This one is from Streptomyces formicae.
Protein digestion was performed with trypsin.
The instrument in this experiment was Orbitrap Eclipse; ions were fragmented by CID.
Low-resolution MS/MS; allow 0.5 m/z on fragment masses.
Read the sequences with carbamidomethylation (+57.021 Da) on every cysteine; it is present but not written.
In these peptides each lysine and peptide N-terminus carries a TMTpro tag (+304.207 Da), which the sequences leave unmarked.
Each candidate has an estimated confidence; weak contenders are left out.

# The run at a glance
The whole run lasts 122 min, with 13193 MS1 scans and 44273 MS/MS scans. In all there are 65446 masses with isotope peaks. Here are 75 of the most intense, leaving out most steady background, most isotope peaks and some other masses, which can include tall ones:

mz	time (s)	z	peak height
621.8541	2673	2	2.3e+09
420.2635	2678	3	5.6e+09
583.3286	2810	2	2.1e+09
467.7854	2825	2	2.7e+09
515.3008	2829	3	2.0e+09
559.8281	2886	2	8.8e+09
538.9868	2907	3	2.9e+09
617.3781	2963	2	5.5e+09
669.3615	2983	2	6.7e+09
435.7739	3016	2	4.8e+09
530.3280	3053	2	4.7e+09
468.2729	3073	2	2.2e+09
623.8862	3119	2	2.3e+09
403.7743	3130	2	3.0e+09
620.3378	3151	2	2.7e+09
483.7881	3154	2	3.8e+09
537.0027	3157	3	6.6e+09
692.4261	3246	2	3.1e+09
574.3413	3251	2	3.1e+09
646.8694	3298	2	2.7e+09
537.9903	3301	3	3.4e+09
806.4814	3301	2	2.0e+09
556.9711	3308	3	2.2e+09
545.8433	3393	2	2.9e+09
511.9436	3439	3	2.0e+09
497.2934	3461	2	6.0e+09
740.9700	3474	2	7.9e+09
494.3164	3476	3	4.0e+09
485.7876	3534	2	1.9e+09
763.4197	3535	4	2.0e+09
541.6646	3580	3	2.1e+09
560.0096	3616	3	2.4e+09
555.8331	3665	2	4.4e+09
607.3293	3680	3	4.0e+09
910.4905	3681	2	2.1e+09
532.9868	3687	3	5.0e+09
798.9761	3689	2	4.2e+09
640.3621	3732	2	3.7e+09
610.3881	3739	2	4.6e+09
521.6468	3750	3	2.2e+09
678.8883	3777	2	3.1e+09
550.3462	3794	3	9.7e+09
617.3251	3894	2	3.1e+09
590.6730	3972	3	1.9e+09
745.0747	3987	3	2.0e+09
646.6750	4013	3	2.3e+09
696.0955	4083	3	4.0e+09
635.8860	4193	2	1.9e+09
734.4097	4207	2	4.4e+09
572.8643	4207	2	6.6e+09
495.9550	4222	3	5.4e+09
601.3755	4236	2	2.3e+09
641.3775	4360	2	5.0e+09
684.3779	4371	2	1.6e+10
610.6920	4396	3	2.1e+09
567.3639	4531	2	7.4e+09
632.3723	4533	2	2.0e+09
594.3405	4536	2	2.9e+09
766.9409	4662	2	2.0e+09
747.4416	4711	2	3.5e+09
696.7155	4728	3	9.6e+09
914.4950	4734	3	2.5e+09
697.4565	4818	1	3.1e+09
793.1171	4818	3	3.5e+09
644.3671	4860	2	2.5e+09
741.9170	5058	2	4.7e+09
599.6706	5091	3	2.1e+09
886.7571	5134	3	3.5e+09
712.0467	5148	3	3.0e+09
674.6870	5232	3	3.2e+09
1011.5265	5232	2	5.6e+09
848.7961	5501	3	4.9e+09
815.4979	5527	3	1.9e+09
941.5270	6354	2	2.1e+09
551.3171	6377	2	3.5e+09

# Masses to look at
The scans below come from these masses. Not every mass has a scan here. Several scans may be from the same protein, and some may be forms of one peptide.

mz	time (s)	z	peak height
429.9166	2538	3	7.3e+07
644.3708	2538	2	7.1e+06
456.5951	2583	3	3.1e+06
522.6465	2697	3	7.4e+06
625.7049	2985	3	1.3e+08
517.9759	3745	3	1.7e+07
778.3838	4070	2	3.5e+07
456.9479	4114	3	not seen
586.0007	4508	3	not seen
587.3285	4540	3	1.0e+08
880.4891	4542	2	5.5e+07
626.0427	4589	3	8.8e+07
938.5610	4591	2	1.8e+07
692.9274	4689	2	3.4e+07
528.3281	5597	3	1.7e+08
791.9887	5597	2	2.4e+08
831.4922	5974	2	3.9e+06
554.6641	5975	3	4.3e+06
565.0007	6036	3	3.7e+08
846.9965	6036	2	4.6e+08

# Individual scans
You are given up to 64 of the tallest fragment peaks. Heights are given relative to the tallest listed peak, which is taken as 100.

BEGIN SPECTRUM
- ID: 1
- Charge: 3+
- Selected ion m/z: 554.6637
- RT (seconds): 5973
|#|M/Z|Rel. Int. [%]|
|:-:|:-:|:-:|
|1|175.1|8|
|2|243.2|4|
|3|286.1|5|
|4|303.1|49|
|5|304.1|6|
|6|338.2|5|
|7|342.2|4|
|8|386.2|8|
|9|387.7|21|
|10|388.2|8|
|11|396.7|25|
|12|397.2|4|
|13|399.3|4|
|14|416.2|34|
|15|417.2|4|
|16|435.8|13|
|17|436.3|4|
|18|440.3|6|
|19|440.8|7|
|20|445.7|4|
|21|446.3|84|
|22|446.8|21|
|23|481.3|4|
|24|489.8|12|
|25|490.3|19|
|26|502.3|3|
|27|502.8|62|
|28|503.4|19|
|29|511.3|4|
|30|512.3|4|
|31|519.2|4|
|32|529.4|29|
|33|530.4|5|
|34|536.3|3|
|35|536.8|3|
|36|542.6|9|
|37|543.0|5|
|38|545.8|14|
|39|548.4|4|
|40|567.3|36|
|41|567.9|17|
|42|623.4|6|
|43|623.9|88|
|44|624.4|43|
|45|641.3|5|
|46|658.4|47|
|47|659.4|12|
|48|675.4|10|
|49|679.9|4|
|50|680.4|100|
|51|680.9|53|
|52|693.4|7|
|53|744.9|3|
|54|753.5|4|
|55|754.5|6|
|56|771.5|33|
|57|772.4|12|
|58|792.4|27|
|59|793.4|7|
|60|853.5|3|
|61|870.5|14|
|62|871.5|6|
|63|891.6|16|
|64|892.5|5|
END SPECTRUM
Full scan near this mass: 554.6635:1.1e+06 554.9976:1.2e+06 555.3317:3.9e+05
Ranking: {"TAESVVLEILQR": "99%"}
Ions assigned:
mz,ion
175.1,y1
286.1,y2-17
303.1,y2
386.2,y6^2+
396.7,b5^2+
399.3,y3-17
416.2,y3
417.2,y3 isotope
435.8,y7^2+
446.3,b6^2+
502.8,b7^2+
511.3,y4-18
512.3,y4-17
529.4,y4
530.4,y4 isotope
567.3,b8^2+
623.9,b9^2+
641.3,y5-17
658.4,y5
659.4,y5 isotope
675.4,b4-18
680.4,b10^2+
693.4,b4
753.5,y6-18
754.5,y6-17
771.5,y6
772.4,y6 isotope
792.4,b5
793.4,b5 isotope
853.5,y7-17
870.5,y7
871.5,y7 isotope
891.6,b6
892.5,b6 isotope

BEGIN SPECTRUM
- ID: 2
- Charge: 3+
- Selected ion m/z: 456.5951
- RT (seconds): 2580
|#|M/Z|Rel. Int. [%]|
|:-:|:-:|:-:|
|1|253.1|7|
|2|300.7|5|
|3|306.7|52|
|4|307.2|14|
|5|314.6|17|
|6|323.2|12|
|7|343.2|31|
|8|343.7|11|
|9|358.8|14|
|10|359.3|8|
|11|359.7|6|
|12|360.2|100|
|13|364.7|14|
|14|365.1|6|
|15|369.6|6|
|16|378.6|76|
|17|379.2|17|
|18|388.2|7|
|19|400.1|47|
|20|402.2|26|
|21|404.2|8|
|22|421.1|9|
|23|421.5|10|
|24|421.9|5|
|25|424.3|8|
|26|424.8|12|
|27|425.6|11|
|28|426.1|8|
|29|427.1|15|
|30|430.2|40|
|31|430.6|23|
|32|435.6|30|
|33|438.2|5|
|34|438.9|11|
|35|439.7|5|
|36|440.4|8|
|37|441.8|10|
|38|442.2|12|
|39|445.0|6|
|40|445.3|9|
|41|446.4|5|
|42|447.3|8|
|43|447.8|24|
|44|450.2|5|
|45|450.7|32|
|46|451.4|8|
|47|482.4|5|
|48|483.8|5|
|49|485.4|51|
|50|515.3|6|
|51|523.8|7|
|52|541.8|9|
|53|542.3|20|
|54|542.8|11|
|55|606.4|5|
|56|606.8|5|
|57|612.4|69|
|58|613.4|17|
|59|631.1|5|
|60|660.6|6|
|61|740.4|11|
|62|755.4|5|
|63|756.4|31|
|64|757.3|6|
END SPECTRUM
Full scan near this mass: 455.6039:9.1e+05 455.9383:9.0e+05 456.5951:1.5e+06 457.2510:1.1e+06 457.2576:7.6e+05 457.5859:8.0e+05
Ranking: {"HGEGAPLGAVR": "99%"}
Ions assigned:
mz,ion
306.7,y6^2+
314.6,b3^2+
343.2,b4^2+
378.6,b5^2+
402.2,y4
427.1,b6^2+
435.6,y9^2+
442.2,b1
450.7,parent-18^3+
483.8,b7^2+
515.3,y5
612.4,y6
613.4,y6 isotope
740.4,y8
756.4,b5
757.3,b5 isotope

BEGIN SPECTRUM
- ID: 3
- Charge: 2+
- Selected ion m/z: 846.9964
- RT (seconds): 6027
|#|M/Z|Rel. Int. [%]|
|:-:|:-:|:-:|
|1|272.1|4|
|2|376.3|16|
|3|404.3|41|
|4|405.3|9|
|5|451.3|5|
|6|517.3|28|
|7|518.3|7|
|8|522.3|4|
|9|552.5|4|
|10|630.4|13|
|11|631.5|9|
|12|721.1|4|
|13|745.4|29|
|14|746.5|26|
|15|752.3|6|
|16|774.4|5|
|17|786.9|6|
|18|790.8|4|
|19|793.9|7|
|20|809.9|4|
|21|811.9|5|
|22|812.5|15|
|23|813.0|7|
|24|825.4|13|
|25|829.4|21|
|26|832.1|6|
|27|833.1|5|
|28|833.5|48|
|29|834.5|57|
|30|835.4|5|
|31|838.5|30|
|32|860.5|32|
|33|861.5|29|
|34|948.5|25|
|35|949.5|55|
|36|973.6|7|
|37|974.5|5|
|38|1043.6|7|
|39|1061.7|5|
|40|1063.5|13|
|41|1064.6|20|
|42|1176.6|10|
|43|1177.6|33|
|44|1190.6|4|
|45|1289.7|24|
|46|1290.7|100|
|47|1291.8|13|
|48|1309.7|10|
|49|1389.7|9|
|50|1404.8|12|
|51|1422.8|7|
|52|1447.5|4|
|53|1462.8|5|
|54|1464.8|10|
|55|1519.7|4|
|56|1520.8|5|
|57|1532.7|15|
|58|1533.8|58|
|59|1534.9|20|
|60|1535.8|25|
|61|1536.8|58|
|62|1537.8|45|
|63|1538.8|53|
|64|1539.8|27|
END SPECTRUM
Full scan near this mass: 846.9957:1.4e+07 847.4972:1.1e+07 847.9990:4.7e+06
Ranking: {"VLIDDLSFTLPR": "99%"}
Ions assigned:
mz,ion
272.1,y2
376.3,a1
404.3,b1
405.3,b1 isotope
517.3,b2
518.3,b2 isotope
630.4,b3
745.4,b4
833.5,y7
860.5,b5
948.5,y8
973.6,b6
974.5,b6 isotope
1043.6,b7-17
1063.5,y9
1176.6,y10
1289.7,y11
1290.7,b9-18
1291.8,b9-18 isotope
1404.8,b10-17

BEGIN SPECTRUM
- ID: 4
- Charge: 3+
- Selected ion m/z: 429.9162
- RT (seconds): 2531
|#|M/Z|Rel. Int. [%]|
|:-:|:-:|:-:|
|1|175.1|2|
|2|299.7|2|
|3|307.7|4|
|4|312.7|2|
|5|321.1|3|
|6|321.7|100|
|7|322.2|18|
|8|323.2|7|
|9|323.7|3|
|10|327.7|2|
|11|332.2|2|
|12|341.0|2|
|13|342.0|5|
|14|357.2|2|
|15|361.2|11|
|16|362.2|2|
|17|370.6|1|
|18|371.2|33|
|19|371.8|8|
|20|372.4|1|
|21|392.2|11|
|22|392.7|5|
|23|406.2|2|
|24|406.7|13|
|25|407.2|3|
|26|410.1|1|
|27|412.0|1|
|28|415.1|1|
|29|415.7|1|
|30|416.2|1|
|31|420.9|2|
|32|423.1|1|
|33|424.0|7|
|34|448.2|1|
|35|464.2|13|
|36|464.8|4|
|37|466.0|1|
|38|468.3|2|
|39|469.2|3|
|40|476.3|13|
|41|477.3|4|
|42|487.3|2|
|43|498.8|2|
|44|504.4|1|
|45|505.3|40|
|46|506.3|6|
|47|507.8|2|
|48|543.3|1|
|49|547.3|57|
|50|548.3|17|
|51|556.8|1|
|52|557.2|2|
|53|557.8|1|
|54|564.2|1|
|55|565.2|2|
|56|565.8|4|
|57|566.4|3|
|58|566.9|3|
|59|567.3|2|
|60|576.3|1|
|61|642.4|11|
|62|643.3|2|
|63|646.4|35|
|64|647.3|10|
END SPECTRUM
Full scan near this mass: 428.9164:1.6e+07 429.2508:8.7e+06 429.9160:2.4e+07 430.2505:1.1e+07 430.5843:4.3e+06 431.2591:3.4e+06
Ranking: {"TVHVADSVR": "99%"}
Ions assigned:
mz,ion
175.1,y1
321.7,b3^2+
323.7,y6^2+
361.2,y3
371.2,b4^2+
392.2,y7^2+
406.2,b1
406.7,b5^2+
464.2,b6^2+
476.3,y4
487.3,b2-18
505.3,b2
506.3,b2 isotope
507.8,b7^2+
547.3,y5
548.3,y5 isotope
642.4,b3
643.3,b3 isotope
646.4,y6
647.3,y6 isotope

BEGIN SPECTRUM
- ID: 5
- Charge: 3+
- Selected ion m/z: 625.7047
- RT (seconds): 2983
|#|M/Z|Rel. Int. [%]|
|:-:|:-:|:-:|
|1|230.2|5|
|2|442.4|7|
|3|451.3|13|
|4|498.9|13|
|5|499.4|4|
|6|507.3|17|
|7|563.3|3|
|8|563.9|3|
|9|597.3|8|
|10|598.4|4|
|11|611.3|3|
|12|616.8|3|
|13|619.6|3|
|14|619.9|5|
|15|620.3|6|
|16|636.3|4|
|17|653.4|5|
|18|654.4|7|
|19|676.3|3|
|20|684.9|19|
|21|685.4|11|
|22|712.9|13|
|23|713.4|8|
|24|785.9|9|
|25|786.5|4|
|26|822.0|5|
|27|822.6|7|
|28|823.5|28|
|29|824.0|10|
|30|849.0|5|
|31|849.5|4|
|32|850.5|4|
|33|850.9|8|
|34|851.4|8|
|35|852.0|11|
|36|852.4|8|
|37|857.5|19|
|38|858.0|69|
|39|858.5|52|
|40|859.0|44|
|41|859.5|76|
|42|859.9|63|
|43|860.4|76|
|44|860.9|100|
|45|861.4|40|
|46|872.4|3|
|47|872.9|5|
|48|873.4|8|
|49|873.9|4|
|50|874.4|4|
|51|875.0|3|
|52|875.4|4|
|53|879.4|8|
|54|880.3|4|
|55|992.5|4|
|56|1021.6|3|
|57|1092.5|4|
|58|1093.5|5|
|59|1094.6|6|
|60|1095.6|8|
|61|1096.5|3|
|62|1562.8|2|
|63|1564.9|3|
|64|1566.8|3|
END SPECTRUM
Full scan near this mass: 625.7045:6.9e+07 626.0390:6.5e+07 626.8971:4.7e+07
Ranking: {"SDENELKK": "90%"}
Ions assigned:
mz,ion
442.4,y2^2+
451.3,y1
498.9,y3^2+
507.3,b2
563.3,y4^2+
620.3,y5^2+
636.3,b3
684.9,y6^2+
712.9,b7^2+
879.4,b5
880.3,b5 isotope
992.5,b6

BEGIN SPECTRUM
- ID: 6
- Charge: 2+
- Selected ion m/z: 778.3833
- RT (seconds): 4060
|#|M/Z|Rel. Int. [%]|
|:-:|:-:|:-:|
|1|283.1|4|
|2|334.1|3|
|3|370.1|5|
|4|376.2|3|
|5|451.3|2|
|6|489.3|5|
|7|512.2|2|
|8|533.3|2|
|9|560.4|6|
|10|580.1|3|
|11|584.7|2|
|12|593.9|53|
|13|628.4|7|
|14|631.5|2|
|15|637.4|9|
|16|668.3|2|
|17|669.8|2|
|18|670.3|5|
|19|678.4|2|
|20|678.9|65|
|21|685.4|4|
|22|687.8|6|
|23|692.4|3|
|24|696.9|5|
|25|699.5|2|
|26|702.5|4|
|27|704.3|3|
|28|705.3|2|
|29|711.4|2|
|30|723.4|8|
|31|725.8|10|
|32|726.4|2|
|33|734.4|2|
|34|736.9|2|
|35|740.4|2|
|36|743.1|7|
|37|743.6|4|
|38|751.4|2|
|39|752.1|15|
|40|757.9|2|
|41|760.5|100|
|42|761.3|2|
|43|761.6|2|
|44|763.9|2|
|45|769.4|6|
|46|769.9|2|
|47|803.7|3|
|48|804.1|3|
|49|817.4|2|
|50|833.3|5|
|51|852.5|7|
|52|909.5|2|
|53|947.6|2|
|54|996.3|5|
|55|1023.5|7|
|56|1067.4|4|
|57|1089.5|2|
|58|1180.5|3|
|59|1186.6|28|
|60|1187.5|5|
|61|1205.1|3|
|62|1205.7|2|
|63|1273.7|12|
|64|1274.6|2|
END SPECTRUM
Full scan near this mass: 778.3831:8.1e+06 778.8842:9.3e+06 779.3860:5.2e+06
Ranking: {"AIAYEGNYSTY": "99%"}
Ions assigned:
mz,ion
283.1,y2
370.1,y3
376.2,b1
489.3,b2
533.3,y4
560.4,b3
704.3,y6
705.3,y6 isotope
723.4,b4
769.4,parent-18^2+
833.3,y7
852.5,b5
909.5,b6
996.3,y8
1023.5,b7
1067.4,y9
1180.5,y10
1186.6,b8
1187.5,b8 isotope
1273.7,b9
1274.6,b9 isotope

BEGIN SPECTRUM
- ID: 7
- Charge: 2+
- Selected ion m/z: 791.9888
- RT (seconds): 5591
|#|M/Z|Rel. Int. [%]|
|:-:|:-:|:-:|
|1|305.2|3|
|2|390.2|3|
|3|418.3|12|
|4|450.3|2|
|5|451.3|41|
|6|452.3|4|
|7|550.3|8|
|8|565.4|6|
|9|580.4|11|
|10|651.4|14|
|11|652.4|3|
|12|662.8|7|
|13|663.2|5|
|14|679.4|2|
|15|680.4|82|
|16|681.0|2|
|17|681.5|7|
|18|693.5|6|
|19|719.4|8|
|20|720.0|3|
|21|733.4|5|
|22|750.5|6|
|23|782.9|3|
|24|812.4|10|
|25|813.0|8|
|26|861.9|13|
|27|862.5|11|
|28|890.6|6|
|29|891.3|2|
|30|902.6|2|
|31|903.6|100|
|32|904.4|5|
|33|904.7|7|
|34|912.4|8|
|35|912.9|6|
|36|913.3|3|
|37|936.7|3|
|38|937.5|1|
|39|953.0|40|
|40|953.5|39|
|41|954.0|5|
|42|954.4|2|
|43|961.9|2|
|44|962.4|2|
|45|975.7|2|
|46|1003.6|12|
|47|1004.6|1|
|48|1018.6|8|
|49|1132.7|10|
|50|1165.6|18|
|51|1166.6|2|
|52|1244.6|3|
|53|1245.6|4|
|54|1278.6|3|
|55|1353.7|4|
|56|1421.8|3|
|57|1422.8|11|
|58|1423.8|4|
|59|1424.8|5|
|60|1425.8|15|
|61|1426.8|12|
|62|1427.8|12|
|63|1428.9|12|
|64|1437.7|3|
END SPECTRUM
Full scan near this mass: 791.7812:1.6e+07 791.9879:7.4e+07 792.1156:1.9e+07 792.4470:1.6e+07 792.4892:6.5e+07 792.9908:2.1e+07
Ranking: {"LFDPLIEK": "99%"}
Ions assigned:
mz,ion
390.2,a1
418.3,b1
451.3,y1
565.4,b2
580.4,y2
680.4,b3
693.5,y3
782.9,parent-18^2+
862.5,a5
890.6,b5
903.6,y5
1003.6,b6
1004.6,b6 isotope
1018.6,y6
1132.7,b7
1165.6,y7
1166.6,y7 isotope

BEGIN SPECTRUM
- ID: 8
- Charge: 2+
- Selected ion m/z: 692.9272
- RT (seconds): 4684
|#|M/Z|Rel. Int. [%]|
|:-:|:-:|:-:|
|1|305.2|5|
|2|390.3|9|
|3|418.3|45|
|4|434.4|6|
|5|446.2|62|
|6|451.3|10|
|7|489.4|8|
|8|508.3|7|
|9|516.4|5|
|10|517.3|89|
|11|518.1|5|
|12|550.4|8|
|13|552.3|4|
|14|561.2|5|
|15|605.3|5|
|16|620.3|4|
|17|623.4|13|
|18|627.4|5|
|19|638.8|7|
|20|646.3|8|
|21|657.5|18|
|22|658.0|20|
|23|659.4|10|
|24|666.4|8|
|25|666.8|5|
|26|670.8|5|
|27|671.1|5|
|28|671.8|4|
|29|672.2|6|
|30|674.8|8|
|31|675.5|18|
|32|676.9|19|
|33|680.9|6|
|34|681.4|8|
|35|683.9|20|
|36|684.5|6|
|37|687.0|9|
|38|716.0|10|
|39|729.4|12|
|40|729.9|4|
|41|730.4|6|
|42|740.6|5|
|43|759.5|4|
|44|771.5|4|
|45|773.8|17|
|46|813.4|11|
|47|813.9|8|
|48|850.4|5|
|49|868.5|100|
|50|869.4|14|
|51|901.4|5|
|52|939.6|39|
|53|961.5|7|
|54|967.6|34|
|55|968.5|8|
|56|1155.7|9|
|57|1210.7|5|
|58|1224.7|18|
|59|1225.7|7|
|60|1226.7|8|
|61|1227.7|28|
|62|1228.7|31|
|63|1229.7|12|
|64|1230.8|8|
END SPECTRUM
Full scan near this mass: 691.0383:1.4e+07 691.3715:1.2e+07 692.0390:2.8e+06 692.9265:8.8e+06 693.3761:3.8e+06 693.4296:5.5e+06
Ranking: {"LVPPIDGTLR": "99%"}
Ions assigned:
mz,ion
390.3,a1
418.3,b1
446.2,y4
489.4,a2
517.3,b2
561.2,y5
683.9,parent-18^2+
771.5,y7
850.4,y8-18
868.5,y8
869.4,y8 isotope
939.6,b6
967.6,y9
968.5,y9 isotope
1210.7,b9

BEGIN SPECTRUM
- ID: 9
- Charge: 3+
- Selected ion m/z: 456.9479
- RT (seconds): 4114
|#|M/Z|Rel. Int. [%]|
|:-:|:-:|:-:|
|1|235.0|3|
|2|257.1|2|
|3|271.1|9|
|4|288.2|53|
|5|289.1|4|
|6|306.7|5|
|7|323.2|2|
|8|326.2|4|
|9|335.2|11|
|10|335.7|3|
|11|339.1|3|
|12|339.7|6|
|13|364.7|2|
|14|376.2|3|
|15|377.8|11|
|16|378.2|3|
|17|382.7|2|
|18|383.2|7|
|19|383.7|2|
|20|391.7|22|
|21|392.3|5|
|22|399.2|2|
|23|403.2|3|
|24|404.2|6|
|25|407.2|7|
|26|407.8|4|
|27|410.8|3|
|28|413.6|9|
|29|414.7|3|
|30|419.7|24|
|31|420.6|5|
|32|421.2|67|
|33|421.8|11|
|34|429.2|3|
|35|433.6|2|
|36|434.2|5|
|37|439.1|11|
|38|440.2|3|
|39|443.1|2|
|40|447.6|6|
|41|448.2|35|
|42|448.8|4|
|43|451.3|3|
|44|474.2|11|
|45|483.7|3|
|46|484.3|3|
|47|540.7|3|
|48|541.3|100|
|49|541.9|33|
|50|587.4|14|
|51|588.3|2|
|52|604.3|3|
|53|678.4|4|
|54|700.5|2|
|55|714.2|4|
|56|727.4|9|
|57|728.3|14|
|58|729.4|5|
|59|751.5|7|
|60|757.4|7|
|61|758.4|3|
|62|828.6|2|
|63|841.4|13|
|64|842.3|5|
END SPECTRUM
Ranking: {"VHAGILADLR": "99%"}
Ions assigned:
mz,ion
271.1,b2^2+ or y2-17
288.2,y2
335.2,b4^2+
391.7,b5^2+
403.2,y3
404.2,b1
448.2,b6^2+
474.2,y4
541.3,b8^2+ or b2
587.4,y5
588.3,y5 isotope
757.4,y7
758.4,y7 isotope

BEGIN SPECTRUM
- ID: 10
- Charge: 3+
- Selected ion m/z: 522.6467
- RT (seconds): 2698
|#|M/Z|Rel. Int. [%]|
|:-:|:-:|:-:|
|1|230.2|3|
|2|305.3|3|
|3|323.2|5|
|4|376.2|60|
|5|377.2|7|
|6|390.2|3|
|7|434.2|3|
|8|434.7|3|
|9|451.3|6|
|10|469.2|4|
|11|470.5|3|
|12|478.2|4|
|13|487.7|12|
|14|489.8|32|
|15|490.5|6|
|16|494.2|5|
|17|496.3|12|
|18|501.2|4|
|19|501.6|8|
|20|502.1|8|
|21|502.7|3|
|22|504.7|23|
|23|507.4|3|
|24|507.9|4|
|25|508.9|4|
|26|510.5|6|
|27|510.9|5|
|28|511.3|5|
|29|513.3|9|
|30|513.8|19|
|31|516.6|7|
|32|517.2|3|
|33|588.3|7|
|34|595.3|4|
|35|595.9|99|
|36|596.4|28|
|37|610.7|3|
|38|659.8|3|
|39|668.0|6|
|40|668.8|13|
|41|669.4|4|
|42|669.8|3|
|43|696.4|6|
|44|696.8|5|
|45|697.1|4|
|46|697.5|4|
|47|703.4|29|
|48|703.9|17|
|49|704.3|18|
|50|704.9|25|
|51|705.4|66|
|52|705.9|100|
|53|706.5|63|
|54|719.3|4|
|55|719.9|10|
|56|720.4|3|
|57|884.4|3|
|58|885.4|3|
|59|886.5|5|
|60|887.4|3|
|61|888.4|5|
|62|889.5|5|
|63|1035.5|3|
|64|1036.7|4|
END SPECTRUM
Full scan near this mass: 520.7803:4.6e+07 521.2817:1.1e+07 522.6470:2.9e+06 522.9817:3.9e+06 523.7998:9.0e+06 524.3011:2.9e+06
Ranking: {"AGLKPDGSGR": "98%"}
Ions assigned:
mz,ion
376.2,y4 or b1
489.8,b4^2+
502.1,y7-18^2+ or y7-17^2+
510.9,y7^2+
588.3,y6
595.9,y9^2+ or b6^2+
668.0,b8^2+
696.4,b9^2+

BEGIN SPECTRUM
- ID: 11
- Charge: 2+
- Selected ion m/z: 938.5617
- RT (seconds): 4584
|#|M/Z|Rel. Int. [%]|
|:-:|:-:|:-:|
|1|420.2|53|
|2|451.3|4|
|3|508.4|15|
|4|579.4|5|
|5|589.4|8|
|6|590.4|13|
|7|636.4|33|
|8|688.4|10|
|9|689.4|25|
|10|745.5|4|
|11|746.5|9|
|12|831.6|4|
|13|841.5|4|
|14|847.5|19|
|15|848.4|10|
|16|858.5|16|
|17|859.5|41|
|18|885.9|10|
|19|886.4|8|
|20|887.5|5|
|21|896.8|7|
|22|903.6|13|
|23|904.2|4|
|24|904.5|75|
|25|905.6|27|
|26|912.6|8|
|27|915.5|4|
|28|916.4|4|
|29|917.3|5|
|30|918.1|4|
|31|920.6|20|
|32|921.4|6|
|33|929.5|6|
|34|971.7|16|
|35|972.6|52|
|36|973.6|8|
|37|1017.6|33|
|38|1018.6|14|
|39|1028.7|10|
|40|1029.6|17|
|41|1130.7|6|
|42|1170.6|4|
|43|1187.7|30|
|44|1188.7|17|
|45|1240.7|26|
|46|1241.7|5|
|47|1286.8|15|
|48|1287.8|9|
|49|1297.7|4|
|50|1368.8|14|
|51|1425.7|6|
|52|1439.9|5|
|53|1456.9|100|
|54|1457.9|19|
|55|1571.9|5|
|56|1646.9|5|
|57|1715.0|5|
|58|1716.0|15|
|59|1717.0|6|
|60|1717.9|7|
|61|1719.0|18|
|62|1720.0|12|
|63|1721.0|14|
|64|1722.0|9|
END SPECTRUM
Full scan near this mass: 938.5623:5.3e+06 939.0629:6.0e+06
Ranking: {"N[Deamidated]GIVGIIGPNGAGK": "98%"}
Ions assigned:
mz,ion
420.2,b1
451.3,y1
508.4,y2
579.4,y3
590.4,b3
636.4,y4
689.4,b4
746.5,b5
831.6,a6
841.5,b6-18
847.5,y6
848.4,y6 isotope
859.5,b6
904.5,y7
905.6,y7 isotope
929.5,parent-18^2+
972.6,b7
973.6,b7 isotope
1017.6,y8
1018.6,y8 isotope
1029.6,b8
1130.7,y9
1170.6,y10-17
1187.7,y10
1188.7,y10 isotope
1240.7,b10
1241.7,b10 isotope
1286.8,y11
1287.8,y11 isotope
1297.7,b11
1368.8,b12
1425.7,b13
1439.9,y13-17
1456.9,y13
1457.9,y13 isotope

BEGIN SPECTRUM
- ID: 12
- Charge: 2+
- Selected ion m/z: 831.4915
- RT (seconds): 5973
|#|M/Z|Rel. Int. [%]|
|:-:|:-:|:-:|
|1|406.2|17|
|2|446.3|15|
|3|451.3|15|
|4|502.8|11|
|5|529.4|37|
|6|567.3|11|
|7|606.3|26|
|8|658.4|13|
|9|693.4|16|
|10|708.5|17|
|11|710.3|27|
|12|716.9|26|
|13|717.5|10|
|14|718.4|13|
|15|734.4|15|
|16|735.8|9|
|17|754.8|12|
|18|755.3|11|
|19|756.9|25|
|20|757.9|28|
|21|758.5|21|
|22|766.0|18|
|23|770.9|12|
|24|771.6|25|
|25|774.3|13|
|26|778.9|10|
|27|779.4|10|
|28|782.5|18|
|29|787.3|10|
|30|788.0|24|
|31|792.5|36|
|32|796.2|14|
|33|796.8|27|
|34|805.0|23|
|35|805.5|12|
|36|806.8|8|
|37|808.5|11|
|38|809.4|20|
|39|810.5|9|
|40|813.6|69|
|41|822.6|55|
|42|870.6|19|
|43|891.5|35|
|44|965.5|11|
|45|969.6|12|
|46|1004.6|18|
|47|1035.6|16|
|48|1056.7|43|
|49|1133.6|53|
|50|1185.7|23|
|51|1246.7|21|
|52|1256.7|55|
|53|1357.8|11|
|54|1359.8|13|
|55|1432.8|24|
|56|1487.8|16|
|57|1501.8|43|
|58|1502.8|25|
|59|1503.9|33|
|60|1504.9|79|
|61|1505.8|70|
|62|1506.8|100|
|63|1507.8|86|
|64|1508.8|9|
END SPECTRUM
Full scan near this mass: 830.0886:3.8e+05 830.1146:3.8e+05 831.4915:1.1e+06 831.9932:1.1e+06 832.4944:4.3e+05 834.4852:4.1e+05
The same neutral mass as scan 1, at another charge and at about the same time. Recurring here: scan 1's b4, b5, b6, y4, y5, y6 and y7.
Ranking: {"TAESVVLEILQR": "99%"}
Ions assigned:
mz,ion
406.2,b1
529.4,y4
606.3,b3
658.4,y5
693.4,b4
771.6,y6
792.5,b5
822.6,parent-18^2+
870.6,y7
891.5,b6
969.6,y8
1004.6,b7
1056.7,y9
1133.6,b8
1185.7,y10
1246.7,b9
1256.7,y11
1359.8,b10
1487.8,b11

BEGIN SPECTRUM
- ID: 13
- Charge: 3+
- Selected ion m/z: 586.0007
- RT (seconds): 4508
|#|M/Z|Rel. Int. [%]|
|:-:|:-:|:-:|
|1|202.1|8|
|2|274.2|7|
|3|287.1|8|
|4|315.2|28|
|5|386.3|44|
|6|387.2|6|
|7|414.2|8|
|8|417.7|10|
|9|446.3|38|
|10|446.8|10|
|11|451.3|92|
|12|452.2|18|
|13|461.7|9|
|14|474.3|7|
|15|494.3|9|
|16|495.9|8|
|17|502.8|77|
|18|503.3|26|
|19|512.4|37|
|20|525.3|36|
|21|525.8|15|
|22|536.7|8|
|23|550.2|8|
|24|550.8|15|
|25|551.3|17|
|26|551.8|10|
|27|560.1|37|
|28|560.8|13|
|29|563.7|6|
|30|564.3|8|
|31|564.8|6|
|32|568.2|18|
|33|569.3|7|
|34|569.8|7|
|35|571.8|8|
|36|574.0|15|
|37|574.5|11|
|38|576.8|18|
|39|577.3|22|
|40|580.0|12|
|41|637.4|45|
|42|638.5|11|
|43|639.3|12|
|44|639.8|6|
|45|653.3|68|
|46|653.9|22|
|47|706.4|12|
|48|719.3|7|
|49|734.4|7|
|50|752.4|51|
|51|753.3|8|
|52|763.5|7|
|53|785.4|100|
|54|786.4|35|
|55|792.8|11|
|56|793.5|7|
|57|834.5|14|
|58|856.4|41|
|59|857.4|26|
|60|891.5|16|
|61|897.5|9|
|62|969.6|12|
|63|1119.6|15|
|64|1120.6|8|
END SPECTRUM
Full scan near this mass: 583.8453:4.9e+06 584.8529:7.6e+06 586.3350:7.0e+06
Ranking: {"SSNLGAGLDWK": "99%"}
Ions assigned:
mz,ion
417.7,b6^2+
446.3,b7^2+
451.3,y1
452.2,y1 isotope
461.7,y5^2+
502.8,b8^2+
525.8,y7^2+
551.3,b9-18^2+
560.1,b9^2+
580.0,parent-18^3+
637.4,y2
638.5,y2 isotope
639.3,y9^2+
653.3,b10^2+
706.4,b4
734.4,y3-18
752.4,y3
753.3,y3 isotope
763.5,b5
834.5,b6
891.5,b7
1119.6,b9
1120.6,b9 isotope

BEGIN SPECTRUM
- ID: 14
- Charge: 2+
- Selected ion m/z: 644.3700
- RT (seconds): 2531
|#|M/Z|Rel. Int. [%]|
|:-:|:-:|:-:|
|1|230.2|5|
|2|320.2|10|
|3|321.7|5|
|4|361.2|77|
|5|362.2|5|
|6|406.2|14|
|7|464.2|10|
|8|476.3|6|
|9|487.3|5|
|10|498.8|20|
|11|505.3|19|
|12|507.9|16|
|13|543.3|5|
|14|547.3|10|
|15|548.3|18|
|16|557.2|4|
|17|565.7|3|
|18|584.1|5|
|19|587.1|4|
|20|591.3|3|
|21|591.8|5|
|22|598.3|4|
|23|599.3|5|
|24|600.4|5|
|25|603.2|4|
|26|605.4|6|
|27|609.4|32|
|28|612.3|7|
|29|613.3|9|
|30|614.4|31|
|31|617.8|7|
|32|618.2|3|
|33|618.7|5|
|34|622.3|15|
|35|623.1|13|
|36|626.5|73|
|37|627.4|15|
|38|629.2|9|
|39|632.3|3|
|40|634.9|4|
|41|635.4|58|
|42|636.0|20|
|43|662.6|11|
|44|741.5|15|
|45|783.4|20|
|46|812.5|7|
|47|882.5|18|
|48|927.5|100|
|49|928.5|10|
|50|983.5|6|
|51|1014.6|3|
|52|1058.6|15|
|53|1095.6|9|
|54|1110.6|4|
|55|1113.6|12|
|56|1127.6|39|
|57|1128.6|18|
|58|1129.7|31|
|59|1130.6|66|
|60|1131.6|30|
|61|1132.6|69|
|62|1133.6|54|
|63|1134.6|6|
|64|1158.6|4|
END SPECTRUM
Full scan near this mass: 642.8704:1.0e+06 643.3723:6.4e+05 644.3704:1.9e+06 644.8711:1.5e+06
Same neutral mass as scan 4, in a different charge state and at about the same time. Shared peaks include that scan's b1, b2, b6^2+, b7^2+, y3, y4 and y5.
Ranking: {"TVHVADSVR": "99%"}
Ions assigned:
mz,ion
361.2,y3
362.2,y3 isotope
406.2,b1
464.2,b6^2+
476.3,y4
487.3,b2-18
505.3,b2
507.9,b7^2+
547.3,y5
614.4,a3
629.2,y6-17
635.4,parent-18^2+
741.5,b4
783.4,y7
812.5,b5
882.5,y8
927.5,b6
928.5,b6 isotope
1014.6,b7
1095.6,b8-18
1113.6,b8

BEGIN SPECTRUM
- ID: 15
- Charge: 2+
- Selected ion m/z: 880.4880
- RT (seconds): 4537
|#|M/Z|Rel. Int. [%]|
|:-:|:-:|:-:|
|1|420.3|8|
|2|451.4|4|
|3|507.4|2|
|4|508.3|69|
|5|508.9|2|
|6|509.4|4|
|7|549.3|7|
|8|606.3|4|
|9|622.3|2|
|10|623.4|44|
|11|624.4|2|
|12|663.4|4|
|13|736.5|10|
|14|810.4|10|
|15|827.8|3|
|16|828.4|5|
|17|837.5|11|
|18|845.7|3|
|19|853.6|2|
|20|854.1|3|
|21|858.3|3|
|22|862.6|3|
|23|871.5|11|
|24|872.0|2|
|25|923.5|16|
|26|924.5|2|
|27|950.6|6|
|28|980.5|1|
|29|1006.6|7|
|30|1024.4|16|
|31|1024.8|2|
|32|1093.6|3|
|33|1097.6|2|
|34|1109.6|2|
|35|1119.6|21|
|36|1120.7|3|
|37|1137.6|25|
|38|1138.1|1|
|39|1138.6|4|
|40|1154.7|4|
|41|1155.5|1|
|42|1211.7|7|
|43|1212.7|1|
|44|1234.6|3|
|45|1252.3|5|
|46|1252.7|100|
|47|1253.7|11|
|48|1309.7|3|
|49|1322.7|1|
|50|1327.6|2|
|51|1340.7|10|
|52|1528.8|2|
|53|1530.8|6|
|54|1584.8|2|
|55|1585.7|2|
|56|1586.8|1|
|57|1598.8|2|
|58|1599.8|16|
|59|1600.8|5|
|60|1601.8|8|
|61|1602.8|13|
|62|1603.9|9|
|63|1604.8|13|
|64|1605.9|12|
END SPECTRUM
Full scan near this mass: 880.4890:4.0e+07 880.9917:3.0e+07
Ranking: {"DEGGFLTIN[Deamidated]GK": "99%"}
Ions assigned:
mz,ion
420.3,b1
451.4,y1
508.3,y2
549.3,b2
623.4,y3
624.4,y3 isotope
663.4,b4
736.5,y4
810.4,b5
837.5,y5
871.5,parent-18^2+
923.5,b6
924.5,b6 isotope
950.6,y6
1006.6,b7-18
1024.4,b7
1097.6,y7
1119.6,b8-18
1120.7,b8-18 isotope
1137.6,b8
1154.7,y8
1211.7,y9
1212.7,y9 isotope
1234.6,b9-18
1252.7,b9
1253.7,b9 isotope
1309.7,b10
1322.7,y10-18
1340.7,y10

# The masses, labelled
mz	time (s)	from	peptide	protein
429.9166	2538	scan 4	TVHVADSVR	MoxR-like ATPase (A0A291Q658)
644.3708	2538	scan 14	TVHVADSVR	MoxR-like ATPase (A0A291Q658)
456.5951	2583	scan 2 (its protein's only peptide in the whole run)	HGEGAPLGAVR	corA (rests on one peptide)
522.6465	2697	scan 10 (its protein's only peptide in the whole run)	AGLKPDGSGR	SAM-dependent methyltransferase (A0A291QG67) (rests on one peptide)
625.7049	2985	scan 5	SDENELKK	Lipoprotein (A0A291QFC6)
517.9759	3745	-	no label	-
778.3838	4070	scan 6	AIAYEGNYSTY	ettA
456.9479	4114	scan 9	VHAGILADLR	purH
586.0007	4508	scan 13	SSNLGAGLDWK	rnc
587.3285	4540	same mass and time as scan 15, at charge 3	DEGGFLTIN[Deamidated]GK	Lipoprotein (A0A291QFC6)
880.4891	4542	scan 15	DEGGFLTIN[Deamidated]GK	Lipoprotein (A0A291QFC6)
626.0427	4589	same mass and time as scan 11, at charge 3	N[Deamidated]GIVGIIGPNGAGK	ettA
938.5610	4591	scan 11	N[Deamidated]GIVGIIGPNGAGK	ettA
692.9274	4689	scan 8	LVPPIDGTLR	histidine kinase (A0A291QKT2)
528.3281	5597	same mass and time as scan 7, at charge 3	LFDPLIEK	rnc
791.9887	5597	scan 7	LFDPLIEK	rnc
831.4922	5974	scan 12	TAESVVLEILQR	MoxR-like ATPase (A0A291Q658)
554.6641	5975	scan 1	TAESVVLEILQR	MoxR-like ATPase (A0A291Q658)
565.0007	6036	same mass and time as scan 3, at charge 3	VLIDDLSFTLPR	ettA
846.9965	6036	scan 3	VLIDDLSFTLPR	ettA

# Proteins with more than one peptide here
- Scans 1, 4, 12 and 14: 2 peptides of MoxR-like ATPase (KY5_2074, A0A291Q658). These scans cover residues 223-231 and 304-315 of its 339 residues.
- Scans 3, 6 and 11: 3 peptides of Energy-dependent translational throttle protein EttA (ettA, A0A291Q8M3). These scans cover residues 234-244 and 335-360 of its 554 residues.
- Scans 5 and 15: 2 peptides of Lipoprotein (KY5_5145, A0A291QFC6). These scans cover residues 88-98 and 114-121 of its 199 residues.
- Scans 7 and 13: 2 peptides of Ribonuclease 3 (rnc, A0A291QGE3). These scans cover residues 162-180 of its 273 residues.